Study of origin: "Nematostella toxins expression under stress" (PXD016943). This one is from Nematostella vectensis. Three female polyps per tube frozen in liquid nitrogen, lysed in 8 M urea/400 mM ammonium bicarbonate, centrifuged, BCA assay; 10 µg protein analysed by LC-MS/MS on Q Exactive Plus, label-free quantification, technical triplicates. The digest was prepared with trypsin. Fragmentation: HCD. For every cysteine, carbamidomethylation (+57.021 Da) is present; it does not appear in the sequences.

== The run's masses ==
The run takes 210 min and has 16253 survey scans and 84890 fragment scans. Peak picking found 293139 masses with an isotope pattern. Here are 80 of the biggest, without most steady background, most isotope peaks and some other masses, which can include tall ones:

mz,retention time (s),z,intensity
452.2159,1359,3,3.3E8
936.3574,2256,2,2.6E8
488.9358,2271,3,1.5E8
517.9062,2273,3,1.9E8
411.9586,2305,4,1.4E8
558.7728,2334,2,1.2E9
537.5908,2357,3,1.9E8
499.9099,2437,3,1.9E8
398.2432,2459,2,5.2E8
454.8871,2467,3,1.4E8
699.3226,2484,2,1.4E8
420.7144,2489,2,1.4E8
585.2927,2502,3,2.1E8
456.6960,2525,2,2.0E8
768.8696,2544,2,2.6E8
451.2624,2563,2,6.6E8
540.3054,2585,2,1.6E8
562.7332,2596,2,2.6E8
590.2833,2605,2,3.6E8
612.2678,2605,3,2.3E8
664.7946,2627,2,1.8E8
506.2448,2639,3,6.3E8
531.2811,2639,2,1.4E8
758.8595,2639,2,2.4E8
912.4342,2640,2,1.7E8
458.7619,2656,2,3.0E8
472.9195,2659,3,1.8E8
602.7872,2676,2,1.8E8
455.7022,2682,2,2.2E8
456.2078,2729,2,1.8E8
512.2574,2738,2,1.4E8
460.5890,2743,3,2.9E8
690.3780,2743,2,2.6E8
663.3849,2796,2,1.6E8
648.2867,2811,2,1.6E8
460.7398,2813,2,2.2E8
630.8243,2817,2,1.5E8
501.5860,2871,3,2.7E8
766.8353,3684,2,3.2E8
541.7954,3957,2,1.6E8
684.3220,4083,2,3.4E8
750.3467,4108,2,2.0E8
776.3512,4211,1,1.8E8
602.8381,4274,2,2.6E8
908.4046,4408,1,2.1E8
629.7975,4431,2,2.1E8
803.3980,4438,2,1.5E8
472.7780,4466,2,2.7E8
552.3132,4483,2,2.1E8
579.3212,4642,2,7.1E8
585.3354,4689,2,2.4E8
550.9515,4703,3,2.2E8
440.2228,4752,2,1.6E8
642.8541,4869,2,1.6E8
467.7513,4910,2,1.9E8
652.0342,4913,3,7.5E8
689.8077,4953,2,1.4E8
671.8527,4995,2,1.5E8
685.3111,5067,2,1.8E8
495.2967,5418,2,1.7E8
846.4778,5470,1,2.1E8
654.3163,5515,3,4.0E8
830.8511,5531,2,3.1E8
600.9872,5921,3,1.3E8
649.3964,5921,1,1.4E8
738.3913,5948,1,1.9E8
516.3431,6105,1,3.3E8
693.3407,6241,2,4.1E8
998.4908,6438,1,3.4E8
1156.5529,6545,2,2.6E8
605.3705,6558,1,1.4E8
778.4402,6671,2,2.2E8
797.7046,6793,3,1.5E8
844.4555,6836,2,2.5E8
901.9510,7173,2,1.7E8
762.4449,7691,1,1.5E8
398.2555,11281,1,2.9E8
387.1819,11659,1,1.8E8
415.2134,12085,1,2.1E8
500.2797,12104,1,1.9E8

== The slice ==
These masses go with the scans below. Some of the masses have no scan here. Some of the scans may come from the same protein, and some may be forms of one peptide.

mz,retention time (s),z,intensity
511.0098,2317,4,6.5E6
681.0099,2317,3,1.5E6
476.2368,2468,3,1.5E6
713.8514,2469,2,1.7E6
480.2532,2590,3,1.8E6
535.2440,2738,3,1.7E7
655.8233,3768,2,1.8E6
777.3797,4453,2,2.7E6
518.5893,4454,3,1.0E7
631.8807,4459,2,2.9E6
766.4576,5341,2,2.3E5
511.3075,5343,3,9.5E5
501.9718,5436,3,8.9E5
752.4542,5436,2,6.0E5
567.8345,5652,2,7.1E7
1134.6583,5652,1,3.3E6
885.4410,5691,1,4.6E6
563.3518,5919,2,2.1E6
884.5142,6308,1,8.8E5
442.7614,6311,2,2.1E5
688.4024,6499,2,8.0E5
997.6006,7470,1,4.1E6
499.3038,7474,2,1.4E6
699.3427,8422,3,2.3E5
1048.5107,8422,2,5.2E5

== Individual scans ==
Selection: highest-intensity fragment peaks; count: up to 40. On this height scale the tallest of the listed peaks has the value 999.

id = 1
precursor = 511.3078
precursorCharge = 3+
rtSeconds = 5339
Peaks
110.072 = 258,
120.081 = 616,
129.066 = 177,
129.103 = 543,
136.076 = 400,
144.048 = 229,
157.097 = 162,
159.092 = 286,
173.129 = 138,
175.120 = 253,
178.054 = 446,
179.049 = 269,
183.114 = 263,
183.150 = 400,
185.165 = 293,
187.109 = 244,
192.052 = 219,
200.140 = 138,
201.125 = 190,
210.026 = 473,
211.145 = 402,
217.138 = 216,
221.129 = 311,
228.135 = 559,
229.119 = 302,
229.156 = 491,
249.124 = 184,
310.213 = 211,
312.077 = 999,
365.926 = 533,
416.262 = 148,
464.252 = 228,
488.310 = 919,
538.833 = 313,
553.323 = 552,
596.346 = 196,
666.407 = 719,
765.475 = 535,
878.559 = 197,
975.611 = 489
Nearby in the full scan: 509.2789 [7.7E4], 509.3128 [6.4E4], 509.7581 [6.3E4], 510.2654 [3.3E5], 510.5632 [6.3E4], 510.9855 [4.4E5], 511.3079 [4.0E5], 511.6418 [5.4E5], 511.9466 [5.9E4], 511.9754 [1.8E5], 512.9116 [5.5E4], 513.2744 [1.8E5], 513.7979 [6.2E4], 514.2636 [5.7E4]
Peptide: AGVIDTPLVIHQLR - almost certain
From: Myosin motor domain-containing protein (NEMVEDRAFT_v1g4553, A7RUF9)
Fragment annotation: 110.072 = imm. H, 129.066 = b2, 175.120 = y1, 200.140 = a3, 228.135 = b3, 310.213 = internal PLV, 416.262 = y3, 488.310 = y8(2+), 538.833 = y9(2+), 553.323 = y4, 596.346 = y10(2+), 666.407 = y5, 765.475 = y6, 878.559 = y7, 975.611 = y8

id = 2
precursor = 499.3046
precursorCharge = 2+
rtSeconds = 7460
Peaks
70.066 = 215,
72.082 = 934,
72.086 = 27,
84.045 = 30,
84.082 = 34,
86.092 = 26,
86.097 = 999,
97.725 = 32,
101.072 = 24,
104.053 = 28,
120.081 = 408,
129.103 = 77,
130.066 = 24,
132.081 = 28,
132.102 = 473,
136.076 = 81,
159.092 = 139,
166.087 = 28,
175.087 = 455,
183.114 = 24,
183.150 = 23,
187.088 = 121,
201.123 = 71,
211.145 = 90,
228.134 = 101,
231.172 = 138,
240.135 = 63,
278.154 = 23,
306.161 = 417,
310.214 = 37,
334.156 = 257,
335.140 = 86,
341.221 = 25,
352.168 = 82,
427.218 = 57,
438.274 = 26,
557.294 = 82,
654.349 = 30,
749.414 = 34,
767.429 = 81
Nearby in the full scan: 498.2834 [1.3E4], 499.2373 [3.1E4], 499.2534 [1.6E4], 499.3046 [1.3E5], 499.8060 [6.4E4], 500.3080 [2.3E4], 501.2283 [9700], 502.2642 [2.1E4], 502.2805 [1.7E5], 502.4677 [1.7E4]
Relative to scan 1, this peptide measures about 534.31 Da lighter. Recurring here: scan 1's b3. Moved by the same mass: scan 1's y5 to 132.102 (y1 here), y6 to 231.172 (y2 here).
Peptide: AGVIDTPLVI - almost certain
From: Myosin motor domain-containing protein (NEMVEDRAFT_v1g4553, A7RUF9)
Fragment annotation: 70.066 = imm. P, 72.082 = imm. V, 86.097 = imm. L/I, 101.072 = a2, 132.102 = y1, 183.150 = internal PL-CO, 211.145 = internal PL, 228.134 = b3, 231.172 = y2, 310.214 = internal PLV, 341.221 = b4, 427.218 = internal IDTP, 557.294 = b6, 654.349 = b7, 749.414 = b8-H2O, 767.429 = b8

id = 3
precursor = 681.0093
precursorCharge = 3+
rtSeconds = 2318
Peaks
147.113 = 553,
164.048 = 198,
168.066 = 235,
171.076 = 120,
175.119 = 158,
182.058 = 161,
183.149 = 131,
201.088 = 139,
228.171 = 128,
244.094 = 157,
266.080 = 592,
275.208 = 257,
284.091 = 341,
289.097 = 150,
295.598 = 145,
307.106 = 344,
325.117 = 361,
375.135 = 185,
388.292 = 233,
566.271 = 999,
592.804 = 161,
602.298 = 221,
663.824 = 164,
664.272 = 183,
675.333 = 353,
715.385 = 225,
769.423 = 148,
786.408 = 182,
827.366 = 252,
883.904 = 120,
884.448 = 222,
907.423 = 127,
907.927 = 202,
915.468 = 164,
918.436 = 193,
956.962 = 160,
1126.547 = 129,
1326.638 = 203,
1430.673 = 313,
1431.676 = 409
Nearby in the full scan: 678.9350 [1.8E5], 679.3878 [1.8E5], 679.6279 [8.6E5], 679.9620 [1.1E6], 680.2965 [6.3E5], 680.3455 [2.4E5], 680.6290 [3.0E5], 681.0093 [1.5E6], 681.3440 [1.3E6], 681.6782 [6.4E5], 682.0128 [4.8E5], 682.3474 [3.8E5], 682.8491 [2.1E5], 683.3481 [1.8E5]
Peptide: KVENMIAENQDEHDIKK - almost certain
From: Tubulin-specific chaperone A (NEMVEDRAFT_v1g184658, A7S1Y3)
Fragment annotation: 147.113 = y1, 228.171 = b2, 275.208 = y2, 375.135 = internal ENM, 388.292 = y3, 602.298 = b5, 663.824 = y11(2+), 675.333 = p-NH3(3+), 715.385 = b6, 769.423 = y6, 786.408 = b7, 827.366 = b14(2+), 883.904 = b15(2+), 884.448 = y7, 907.423 = y15(2+), 907.927 = y15(2+) M+1, 915.468 = b8, 956.962 = y16(2+), 1126.547 = y9, 1326.638 = y11

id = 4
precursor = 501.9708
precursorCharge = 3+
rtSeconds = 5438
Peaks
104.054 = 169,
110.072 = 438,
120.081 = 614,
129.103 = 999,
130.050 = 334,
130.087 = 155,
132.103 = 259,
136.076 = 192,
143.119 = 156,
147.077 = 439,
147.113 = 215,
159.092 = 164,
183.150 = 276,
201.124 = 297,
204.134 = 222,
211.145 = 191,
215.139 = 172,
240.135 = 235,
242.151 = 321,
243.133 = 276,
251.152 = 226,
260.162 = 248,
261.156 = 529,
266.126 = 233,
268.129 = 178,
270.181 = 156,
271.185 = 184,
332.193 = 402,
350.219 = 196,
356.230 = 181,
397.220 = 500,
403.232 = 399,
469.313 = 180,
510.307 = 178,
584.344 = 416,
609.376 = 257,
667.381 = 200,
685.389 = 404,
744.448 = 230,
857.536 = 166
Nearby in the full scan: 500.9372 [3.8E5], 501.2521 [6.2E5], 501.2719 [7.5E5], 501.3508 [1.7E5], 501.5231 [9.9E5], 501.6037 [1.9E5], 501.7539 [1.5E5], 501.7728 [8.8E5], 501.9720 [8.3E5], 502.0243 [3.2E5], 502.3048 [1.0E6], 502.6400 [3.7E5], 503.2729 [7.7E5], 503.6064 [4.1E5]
Peptide: KAGVIDTPLVIHQL - almost certain
From: Myosin motor domain-containing protein (NEMVEDRAFT_v1g4553, A7RUF9)
Fragment annotation: 110.072 = imm. H, 120.081 = b3-H2O(2+), 132.103 = y1, 240.135 = b3-NH3, 242.151 = y2-H2O, 243.133 = y2-NH3, 260.162 = y2, 270.181 = internal GVI, 350.219 = internal VIH, 356.230 = b4, 397.220 = y3, 469.313 = b5, 510.307 = y4, 584.344 = b6, 609.376 = y5, 667.381 = b7-H2O, 685.389 = b7

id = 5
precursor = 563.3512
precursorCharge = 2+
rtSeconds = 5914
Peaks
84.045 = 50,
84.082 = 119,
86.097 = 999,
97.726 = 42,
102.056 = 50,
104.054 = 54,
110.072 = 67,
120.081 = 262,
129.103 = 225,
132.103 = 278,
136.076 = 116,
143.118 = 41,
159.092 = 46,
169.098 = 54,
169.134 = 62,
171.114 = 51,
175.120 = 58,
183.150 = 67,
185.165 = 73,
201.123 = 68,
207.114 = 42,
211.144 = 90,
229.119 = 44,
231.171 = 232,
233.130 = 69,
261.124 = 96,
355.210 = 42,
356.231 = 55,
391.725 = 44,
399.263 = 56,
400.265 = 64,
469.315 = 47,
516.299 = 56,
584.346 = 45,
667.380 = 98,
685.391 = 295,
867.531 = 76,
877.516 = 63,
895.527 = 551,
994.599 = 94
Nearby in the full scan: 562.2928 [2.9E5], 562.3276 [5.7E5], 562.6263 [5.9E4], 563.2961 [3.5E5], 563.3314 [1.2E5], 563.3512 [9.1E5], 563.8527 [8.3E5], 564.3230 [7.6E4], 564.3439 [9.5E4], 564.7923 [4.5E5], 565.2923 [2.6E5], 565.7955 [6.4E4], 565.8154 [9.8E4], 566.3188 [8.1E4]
Relative to scan 2, the neutral mass is about 128.09 Da heavier. Recurring here: that scan's y1 and y2. Moved by the same mass: that scan's b3 to 356.231 (b4 here), b4 to 469.315 (b5 here), b6 to 685.391 (b7 here), b8 to 895.527 (b9 here).
Peptide: KAGVIDTPLVI - almost certain
From: Myosin motor domain-containing protein (NEMVEDRAFT_v1g4553, A7RUF9)
Fragment annotation: 84.082 = imm. K-NH3, 86.097 = imm. L/I, 132.103 = y1, 183.150 = internal PL-CO, 201.123 = internal ID-CO, 211.144 = internal PL, 229.119 = internal ID, 231.171 = y2, 356.231 = b4, 391.725 = b8(2+), 469.315 = b5, 584.346 = b6, 667.380 = b7-H2O, 685.391 = b7, 867.531 = a9, 877.516 = b9-H2O, 895.527 = b9, 994.599 = b10

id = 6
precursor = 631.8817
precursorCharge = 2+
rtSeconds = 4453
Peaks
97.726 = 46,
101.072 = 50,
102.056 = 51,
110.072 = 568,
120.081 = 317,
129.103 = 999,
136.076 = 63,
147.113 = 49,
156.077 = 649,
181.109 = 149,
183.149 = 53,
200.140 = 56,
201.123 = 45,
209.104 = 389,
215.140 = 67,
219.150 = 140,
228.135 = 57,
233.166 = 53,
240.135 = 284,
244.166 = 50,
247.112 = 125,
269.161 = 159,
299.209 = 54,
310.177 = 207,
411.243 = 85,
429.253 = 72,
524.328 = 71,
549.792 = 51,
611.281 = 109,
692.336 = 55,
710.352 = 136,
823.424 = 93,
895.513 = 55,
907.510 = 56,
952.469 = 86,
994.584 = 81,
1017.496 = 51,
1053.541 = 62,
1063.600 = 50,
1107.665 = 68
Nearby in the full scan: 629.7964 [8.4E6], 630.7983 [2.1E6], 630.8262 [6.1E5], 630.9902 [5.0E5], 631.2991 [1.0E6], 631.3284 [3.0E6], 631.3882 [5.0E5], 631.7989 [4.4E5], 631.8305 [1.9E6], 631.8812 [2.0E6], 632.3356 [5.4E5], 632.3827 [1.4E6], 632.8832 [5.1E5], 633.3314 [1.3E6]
Against scan 5, this peptide measures about 137.06 Da heavier. The peaks in common include that scan's b9 and b10. Moved by the same mass: that scan's y1 to 269.161 (y2 here).
Peptide: KAGVIDTPLVIH - more likely than not
From: Myosin motor domain-containing protein (NEMVEDRAFT_v1g4553, A7RUF9), if the peptide is right
Fragment annotation: 110.072 = imm. H, 156.077 = y1, 200.140 = b2, 240.135 = b3-NH3, 269.161 = y2, 895.513 = b9, 907.510 = y8, 994.584 = b10, 1063.600 = y10, 1107.665 = b11

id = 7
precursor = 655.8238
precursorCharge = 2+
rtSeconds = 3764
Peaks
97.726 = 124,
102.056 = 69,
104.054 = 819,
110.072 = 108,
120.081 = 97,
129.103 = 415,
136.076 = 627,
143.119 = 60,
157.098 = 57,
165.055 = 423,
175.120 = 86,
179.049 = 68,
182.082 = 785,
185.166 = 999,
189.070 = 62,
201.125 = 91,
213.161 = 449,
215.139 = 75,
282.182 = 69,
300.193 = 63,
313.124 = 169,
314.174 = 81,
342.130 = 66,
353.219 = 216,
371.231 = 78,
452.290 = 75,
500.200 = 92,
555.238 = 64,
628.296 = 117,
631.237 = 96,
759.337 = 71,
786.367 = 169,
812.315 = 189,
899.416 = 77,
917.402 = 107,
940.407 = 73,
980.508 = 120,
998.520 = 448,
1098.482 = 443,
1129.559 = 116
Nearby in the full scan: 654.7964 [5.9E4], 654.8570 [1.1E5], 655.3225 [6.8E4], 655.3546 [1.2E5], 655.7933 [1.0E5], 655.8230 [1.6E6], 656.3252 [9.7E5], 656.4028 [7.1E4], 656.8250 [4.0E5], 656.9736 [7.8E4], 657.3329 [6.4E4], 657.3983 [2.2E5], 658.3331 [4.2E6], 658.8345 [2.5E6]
Peptide: VLSAKPEDTGMY - almost certain
From: Ig-like domain-containing protein (NEMVEDRAFT_v1g81066, A7RGL9)
Fragment annotation: 102.056 = imm. E, 104.054 = imm. M, 136.076 = imm. Y, 182.082 = y1, 185.166 = a2, 189.070 = internal GM, 201.125 = internal LS, 213.161 = b2, 282.182 = b3-H2O, 300.193 = b3, 313.124 = y2, 342.130 = internal PED, 353.219 = b4-H2O, 371.231 = b4, 500.200 = internal PEDTG, 631.237 = internal PEDTGM, 812.315 = y7, 940.407 = y8, 980.508 = b10-H2O, 998.520 = b10, 1098.482 = y10, 1129.559 = b11

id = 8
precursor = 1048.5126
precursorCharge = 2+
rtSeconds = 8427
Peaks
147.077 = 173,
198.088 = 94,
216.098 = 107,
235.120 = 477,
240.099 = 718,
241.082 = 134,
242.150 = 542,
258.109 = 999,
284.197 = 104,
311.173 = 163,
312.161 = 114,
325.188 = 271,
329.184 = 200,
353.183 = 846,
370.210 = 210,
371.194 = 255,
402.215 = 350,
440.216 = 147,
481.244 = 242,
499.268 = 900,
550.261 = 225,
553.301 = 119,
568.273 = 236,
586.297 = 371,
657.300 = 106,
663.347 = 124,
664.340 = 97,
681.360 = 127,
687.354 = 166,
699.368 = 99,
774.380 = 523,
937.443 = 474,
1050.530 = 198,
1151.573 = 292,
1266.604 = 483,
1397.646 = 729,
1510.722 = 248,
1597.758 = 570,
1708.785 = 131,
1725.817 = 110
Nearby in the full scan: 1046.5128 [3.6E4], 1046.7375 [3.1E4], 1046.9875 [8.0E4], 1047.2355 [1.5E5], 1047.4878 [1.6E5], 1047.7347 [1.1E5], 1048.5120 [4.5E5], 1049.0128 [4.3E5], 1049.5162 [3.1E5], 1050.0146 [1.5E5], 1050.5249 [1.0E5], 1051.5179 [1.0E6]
Peptide: EQLQSLMDTLYSTSPHFV - almost certain
From: Myosin motor domain-containing protein (NEMVEDRAFT_v1g4553, A7RUF9)
Fragment annotation: 198.088 = internal QS-H2O, 216.098 = internal QS, 235.120 = internal PH, 240.099 = b2-H2O, 241.082 = b2-NH3, 242.150 = internal QL, 258.109 = b2, 311.173 = internal LQS-H2O, 329.184 = internal LQS, 353.183 = b3-H2O, 370.210 = internal QLQ, 371.194 = b3, 402.215 = y3, 481.244 = b4-H2O, 499.268 = y4, 568.273 = b5-H2O, 586.297 = y5, 681.360 = b6-H2O, 687.354 = y6, 699.368 = b6, 774.380 = y7, 937.443 = y8, 1050.530 = y9, 1151.573 = y10, 1266.604 = y11, 1397.646 = y12, 1510.722 = b13, 1597.758 = b14, 1708.785 = y15-NH3, 1725.817 = y15

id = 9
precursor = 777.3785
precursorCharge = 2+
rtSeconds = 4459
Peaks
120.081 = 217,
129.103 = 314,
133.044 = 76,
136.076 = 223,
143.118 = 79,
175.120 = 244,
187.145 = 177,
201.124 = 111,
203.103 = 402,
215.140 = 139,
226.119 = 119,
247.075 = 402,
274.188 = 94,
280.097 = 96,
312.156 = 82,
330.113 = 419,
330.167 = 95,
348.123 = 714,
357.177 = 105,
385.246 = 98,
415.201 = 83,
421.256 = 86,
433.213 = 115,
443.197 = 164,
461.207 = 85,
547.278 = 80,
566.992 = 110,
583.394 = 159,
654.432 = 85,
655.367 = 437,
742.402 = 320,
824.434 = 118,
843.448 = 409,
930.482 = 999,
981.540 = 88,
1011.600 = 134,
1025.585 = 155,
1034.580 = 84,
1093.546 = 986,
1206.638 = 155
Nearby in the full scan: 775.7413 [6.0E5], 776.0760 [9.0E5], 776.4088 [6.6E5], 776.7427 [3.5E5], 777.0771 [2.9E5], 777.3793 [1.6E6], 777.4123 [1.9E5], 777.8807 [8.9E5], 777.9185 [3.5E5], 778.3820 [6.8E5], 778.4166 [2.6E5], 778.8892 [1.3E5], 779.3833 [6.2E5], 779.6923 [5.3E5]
Peptide: MDTLYSTSPHFVR - almost certain
From: Myosin motor domain-containing protein (NEMVEDRAFT_v1g4553, A7RUF9)
Fragment annotation: 120.081 = imm. F, 136.076 = imm. Y, 175.120 = y1, 187.145 = internal TL-CO, 215.140 = internal TL, 247.075 = b2, 274.188 = y2, 312.156 = internal DTL-H2O, 330.113 = b3-H2O, 330.167 = internal DTL, 348.123 = b3, 421.256 = y3, 433.213 = a4, 443.197 = b4-H2O, 461.207 = b4, 547.278 = y9(2+), 655.367 = y5, 742.402 = y6, 843.448 = y7, 930.482 = y8, 1093.546 = y9, 1206.638 = y10

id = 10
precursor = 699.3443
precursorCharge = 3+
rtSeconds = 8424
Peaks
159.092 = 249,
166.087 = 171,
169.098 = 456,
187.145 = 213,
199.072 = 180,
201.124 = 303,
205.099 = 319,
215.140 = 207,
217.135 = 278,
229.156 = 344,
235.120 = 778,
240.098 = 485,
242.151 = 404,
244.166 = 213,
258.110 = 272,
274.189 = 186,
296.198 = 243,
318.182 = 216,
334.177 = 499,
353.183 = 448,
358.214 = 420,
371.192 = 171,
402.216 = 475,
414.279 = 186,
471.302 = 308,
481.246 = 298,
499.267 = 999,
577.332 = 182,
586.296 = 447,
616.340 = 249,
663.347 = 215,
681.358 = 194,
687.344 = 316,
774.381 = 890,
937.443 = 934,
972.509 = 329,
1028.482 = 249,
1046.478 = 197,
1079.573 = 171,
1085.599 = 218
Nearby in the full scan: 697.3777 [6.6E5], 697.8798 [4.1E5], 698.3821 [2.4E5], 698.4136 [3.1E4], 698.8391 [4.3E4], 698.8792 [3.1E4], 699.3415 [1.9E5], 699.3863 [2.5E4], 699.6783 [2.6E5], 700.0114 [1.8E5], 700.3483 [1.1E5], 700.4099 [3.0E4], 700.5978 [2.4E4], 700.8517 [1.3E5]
Same neutral mass as scan 8, in a different charge state and at about the same time. The peaks in common include that scan's b2, b3, y3, y4, y5, y6, y7 and y8.
Peptide: EQLQSLMDTLYSTSPHFV - almost certain
From: Myosin motor domain-containing protein (NEMVEDRAFT_v1g4553, A7RUF9)
Fragment annotation: 187.145 = internal TL-CO, 201.124 = internal SL, 215.140 = internal TL, 235.120 = internal PH, 240.098 = b2-H2O, 242.151 = internal QL, 258.110 = b2, 353.183 = b3-H2O, 371.192 = b3, 402.216 = y3, 481.246 = b4-H2O, 499.267 = y4, 586.296 = y5, 681.358 = b6-H2O, 687.344 = y6, 774.381 = y7, 937.443 = y8, 1028.482 = b9-H2O, 1046.478 = b9

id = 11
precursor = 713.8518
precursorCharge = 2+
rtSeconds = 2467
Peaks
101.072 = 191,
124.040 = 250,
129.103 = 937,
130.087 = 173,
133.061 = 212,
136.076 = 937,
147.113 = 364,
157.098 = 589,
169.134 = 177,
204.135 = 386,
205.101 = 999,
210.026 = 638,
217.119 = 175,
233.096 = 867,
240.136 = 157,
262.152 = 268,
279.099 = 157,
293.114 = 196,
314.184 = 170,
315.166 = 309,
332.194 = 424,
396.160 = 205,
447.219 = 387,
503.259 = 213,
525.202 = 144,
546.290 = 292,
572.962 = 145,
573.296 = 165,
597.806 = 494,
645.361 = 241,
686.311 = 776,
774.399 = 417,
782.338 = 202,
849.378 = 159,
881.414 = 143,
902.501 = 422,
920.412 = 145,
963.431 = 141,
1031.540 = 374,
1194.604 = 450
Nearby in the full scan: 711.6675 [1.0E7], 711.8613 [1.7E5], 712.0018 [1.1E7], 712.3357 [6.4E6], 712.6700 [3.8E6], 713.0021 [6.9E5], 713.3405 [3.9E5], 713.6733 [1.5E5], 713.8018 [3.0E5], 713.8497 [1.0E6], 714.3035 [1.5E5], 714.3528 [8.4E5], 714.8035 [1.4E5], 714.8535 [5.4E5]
Peptide: TMYEKEVVDQGK - almost certain
From: Tubulin-specific chaperone A (NEMVEDRAFT_v1g184658, A7S1Y3)
Fragment annotation: 101.072 = imm. Q, 129.103 = y1-H2O, 130.087 = y1-NH3, 136.076 = imm. Y, 147.113 = y1, 204.135 = y2, 205.101 = a2, 233.096 = b2, 293.114 = internal YE, 314.184 = y3-H2O, 315.166 = y3-NH3, 332.194 = y3, 396.160 = b3, 447.219 = y4, 525.202 = b4, 546.290 = y5, 597.806 = y10(2+), 645.361 = y6, 774.399 = y7, 782.338 = b6, 881.414 = b7, 902.501 = y8, 1031.540 = y9, 1194.604 = y10

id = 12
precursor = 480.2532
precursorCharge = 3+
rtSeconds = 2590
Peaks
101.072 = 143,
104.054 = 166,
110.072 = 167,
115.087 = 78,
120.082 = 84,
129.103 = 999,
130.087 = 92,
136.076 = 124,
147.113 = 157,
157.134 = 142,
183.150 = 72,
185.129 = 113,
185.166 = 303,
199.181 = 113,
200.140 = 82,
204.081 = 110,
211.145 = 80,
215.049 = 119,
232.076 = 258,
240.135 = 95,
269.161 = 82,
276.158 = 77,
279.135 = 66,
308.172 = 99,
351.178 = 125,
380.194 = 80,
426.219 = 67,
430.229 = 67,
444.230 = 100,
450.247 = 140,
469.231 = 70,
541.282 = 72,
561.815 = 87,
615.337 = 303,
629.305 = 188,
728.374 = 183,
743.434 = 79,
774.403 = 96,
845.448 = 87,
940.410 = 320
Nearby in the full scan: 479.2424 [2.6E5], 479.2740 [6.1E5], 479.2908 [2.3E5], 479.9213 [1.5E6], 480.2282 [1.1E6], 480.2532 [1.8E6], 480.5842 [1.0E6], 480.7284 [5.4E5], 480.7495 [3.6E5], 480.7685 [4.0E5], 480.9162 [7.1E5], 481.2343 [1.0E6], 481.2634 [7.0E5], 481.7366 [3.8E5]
Peptide: KMPSPPGQPLEEK as its M+1 isotope - highly likely
From: Uncharacterized protein (NEMVEDRAFT_v1g243058, A7S5T2)
Fragment annotation: 101.072 = imm. Q, 104.054 = imm. M, 129.103 = y1-H2O, 130.087 = y1-NH3, 147.113 = y1, 276.158 = y2, 308.172 = y5(2+), 426.219 = b4-H2O, 444.230 = b4, 541.282 = b5, 615.337 = y5

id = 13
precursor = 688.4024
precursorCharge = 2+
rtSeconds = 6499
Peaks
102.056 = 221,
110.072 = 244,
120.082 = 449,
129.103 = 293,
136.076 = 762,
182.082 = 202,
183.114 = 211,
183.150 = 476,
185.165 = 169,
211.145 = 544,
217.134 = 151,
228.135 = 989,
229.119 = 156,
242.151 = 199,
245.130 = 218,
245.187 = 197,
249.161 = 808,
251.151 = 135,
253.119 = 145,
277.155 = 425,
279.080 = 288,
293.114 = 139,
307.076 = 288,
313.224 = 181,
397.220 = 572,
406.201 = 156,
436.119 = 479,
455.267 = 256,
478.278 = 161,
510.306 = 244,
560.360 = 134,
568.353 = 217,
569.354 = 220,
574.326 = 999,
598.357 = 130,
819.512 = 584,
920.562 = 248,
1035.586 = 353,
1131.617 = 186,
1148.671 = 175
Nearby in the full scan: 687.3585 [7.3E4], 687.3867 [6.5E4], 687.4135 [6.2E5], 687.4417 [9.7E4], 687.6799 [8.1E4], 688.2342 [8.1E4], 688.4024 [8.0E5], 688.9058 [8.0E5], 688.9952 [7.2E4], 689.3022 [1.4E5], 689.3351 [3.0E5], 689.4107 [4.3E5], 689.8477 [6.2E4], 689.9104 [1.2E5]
Against scan 4, this peptide measures about 128.10 Da lighter. Shared peaks include that scan's y3 and y4. Shifted by that mass: scan 4's b4 to 228.135 (b3 here).
Peptide: AGVIDTPLVIHQL - almost certain
From: Myosin motor domain-containing protein (NEMVEDRAFT_v1g4553, A7RUF9)
Fragment annotation: 110.072 = imm. H, 228.135 = b3, 242.151 = y2-H2O, 397.220 = y3, 478.278 = internal VIHQ, 510.306 = y4, 560.360 = internal PLVIH, 819.512 = y7, 920.562 = y8, 1035.586 = y9, 1148.671 = y10

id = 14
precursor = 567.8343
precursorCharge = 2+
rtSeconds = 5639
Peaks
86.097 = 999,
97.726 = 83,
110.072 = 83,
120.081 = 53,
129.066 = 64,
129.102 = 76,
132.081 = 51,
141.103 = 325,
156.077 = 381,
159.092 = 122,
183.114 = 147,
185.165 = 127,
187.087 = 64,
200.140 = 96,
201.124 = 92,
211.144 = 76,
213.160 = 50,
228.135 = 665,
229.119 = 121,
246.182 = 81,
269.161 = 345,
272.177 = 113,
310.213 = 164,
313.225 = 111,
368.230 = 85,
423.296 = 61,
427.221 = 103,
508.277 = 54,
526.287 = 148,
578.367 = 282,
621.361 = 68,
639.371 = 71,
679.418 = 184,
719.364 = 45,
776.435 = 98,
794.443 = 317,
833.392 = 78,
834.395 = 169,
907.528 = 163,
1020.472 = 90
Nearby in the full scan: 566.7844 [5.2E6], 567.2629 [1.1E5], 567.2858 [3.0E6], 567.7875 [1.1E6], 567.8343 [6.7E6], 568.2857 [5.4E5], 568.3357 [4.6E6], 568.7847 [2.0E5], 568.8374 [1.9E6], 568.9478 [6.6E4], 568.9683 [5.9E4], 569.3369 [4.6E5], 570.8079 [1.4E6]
Compared with scan 2, the neutral mass is about 137.06 Da heavier. The peaks in common include that scan's b3. Moved by the same mass: scan 2's y1 to 269.161 (y2 here), y2 to 368.230 (y3 here).
Peptide: AGVIDTPLVIH - almost certain
From: Myosin motor domain-containing protein (NEMVEDRAFT_v1g4553, A7RUF9)
Fragment annotation: 86.097 = imm. L/I, 110.072 = imm. H, 129.066 = b2, 156.077 = y1, 185.165 = internal VI-CO, 200.140 = a3, 201.124 = internal ID-CO, 211.144 = internal PL, 213.160 = internal VI, 228.135 = b3, 229.119 = internal ID, 269.161 = y2, 310.213 = internal PLV, 368.230 = y3, 423.296 = internal PLVI, 427.221 = internal IDTP, 578.367 = y5, 679.418 = y6, 776.435 = y7-H2O, 794.443 = y7, 907.528 = y8

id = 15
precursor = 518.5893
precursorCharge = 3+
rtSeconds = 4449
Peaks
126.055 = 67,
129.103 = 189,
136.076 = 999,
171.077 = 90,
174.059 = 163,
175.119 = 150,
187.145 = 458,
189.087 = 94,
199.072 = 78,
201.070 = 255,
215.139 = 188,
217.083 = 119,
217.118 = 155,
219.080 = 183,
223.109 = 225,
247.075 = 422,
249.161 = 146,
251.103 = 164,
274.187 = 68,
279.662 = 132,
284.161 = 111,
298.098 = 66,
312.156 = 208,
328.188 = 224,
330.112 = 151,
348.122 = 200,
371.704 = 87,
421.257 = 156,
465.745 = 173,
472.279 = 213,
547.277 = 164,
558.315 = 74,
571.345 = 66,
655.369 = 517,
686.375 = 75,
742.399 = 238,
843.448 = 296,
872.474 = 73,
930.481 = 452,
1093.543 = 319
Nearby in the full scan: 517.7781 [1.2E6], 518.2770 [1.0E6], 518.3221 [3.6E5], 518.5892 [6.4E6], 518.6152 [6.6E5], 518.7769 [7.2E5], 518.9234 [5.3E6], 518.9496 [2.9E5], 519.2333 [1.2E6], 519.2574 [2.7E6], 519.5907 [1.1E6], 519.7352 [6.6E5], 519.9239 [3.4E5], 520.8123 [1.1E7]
The same neutral mass as scan 9, at another charge and at about the same time. Shared peaks include scan 9's y2, y3, y5, y6, y7, y8, y9 and y9(2+).
Peptide: MDTLYSTSPHFVR - almost certain
From: Myosin motor domain-containing protein (NEMVEDRAFT_v1g4553, A7RUF9)
Fragment annotation: 136.076 = imm. Y, 171.077 = internal ST-H2O, 175.119 = y1, 187.145 = internal TL-CO, 189.087 = internal ST, 199.072 = internal DT-H2O, 215.139 = internal TL, 217.083 = internal DT, 219.080 = a2, 223.109 = internal YS-CO, 247.075 = b2, 251.103 = internal YS, 274.187 = y2, 279.662 = y4(2+), 328.188 = y5(2+), 330.112 = b3-H2O, 348.122 = b3, 371.704 = y6(2+), 421.257 = y3, 465.745 = y8(2+), 547.277 = y9(2+), 558.315 = y4, 655.369 = y5, 742.399 = y6, 843.448 = y7, 930.481 = y8, 1093.543 = y9

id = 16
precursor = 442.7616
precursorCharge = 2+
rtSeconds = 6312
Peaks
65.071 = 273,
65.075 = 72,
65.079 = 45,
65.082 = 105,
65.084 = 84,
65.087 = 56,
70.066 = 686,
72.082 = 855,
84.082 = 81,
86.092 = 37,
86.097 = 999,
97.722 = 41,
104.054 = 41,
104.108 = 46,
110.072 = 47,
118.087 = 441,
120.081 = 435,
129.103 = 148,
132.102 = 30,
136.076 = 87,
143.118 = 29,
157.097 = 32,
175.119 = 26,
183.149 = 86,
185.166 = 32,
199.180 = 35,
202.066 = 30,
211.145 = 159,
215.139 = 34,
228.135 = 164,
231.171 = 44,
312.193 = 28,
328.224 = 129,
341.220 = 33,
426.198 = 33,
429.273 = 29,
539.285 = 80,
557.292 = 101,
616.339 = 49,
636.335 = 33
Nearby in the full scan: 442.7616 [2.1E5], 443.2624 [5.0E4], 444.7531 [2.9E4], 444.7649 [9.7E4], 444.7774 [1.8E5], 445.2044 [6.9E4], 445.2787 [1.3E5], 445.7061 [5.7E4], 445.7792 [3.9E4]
Relative to scan 2, this peptide measures about 113.09 Da lighter. The peaks in common include scan 2's b3, b4 and b6. Moved by the same mass: scan 2's y2 to 118.087 (y1 here).
Peptide: AGVIDTPLV - almost certain
From: Myosin motor domain-containing protein (NEMVEDRAFT_v1g4553, A7RUF9)
Fragment annotation: 70.066 = imm. P, 72.082 = imm. V, 86.097 = imm. L/I, 118.087 = y1, 129.103 = internal GV-CO, 157.097 = internal GV, 183.149 = internal PL-CO, 211.145 = internal PL, 228.135 = b3, 231.171 = y2, 312.193 = internal TPL, 328.224 = y3, 341.220 = b4, 429.273 = y4, 539.285 = b6-H2O, 557.292 = b6, 636.335 = b7-H2O

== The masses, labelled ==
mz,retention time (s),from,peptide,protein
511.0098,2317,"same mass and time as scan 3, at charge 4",KVENMIAENQDEHDIKK,Tubulin-specific chaperone A (A7S1Y3)
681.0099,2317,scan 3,KVENMIAENQDEHDIKK,Tubulin-specific chaperone A (A7S1Y3)
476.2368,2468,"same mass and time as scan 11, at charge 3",TMYEKEVVDQGK,Tubulin-specific chaperone A (A7S1Y3)
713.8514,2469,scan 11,TMYEKEVVDQGK,Tubulin-specific chaperone A (A7S1Y3)
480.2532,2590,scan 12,KMPSPPGQPLEEK as its M+1 isotope,Uncharacterized protein (A7S5T2)
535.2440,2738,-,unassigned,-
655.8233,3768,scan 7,VLSAKPEDTGMY,Ig-like domain-containing protein (A7RGL9)
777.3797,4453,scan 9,MDTLYSTSPHFVR,Myosin motor domain-containing protein (A7RUF9)
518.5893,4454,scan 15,MDTLYSTSPHFVR,Myosin motor domain-containing protein (A7RUF9)
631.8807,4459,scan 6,KAGVIDTPLVIH (uncertain),"Myosin motor domain-containing protein (A7RUF9), if the peptide is right"
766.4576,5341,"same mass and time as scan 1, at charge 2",AGVIDTPLVIHQLR,Myosin motor domain-containing protein (A7RUF9)
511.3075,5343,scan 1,AGVIDTPLVIHQLR,Myosin motor domain-containing protein (A7RUF9)
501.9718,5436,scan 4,KAGVIDTPLVIHQL,Myosin motor domain-containing protein (A7RUF9)
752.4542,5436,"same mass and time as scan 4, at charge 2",KAGVIDTPLVIHQL,Myosin motor domain-containing protein (A7RUF9)
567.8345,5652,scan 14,AGVIDTPLVIH,Myosin motor domain-containing protein (A7RUF9)
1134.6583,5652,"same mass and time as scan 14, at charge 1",AGVIDTPLVIH,Myosin motor domain-containing protein (A7RUF9)
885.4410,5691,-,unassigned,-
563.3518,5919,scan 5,KAGVIDTPLVI,Myosin motor domain-containing protein (A7RUF9)
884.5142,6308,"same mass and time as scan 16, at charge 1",AGVIDTPLV,Myosin motor domain-containing protein (A7RUF9)
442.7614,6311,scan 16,AGVIDTPLV,Myosin motor domain-containing protein (A7RUF9)
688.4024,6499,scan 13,AGVIDTPLVIHQL,Myosin motor domain-containing protein (A7RUF9)
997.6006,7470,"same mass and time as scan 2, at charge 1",AGVIDTPLVI,Myosin motor domain-containing protein (A7RUF9)
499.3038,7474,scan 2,AGVIDTPLVI,Myosin motor domain-containing protein (A7RUF9)
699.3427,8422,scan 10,EQLQSLMDTLYSTSPHFV,Myosin motor domain-containing protein (A7RUF9)
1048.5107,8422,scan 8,EQLQSLMDTLYSTSPHFV,Myosin motor domain-containing protein (A7RUF9)

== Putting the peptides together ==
- Scans 1, 2, 4, 5, 8, 9, 10, 13, 14, 15 and 16: 9 peptides of Myosin motor domain-containing protein (NEMVEDRAFT_v1g4553, A7RUF9). These scans cover residues 122-140 and 149-163 of its 168 residues. Scan 6 may belong here too.
- Scans 3 and 11: 2 peptides of Tubulin-specific chaperone A (NEMVEDRAFT_v1g184658, A7S1Y3). These scans cover residues 27-55 of its 112 residues.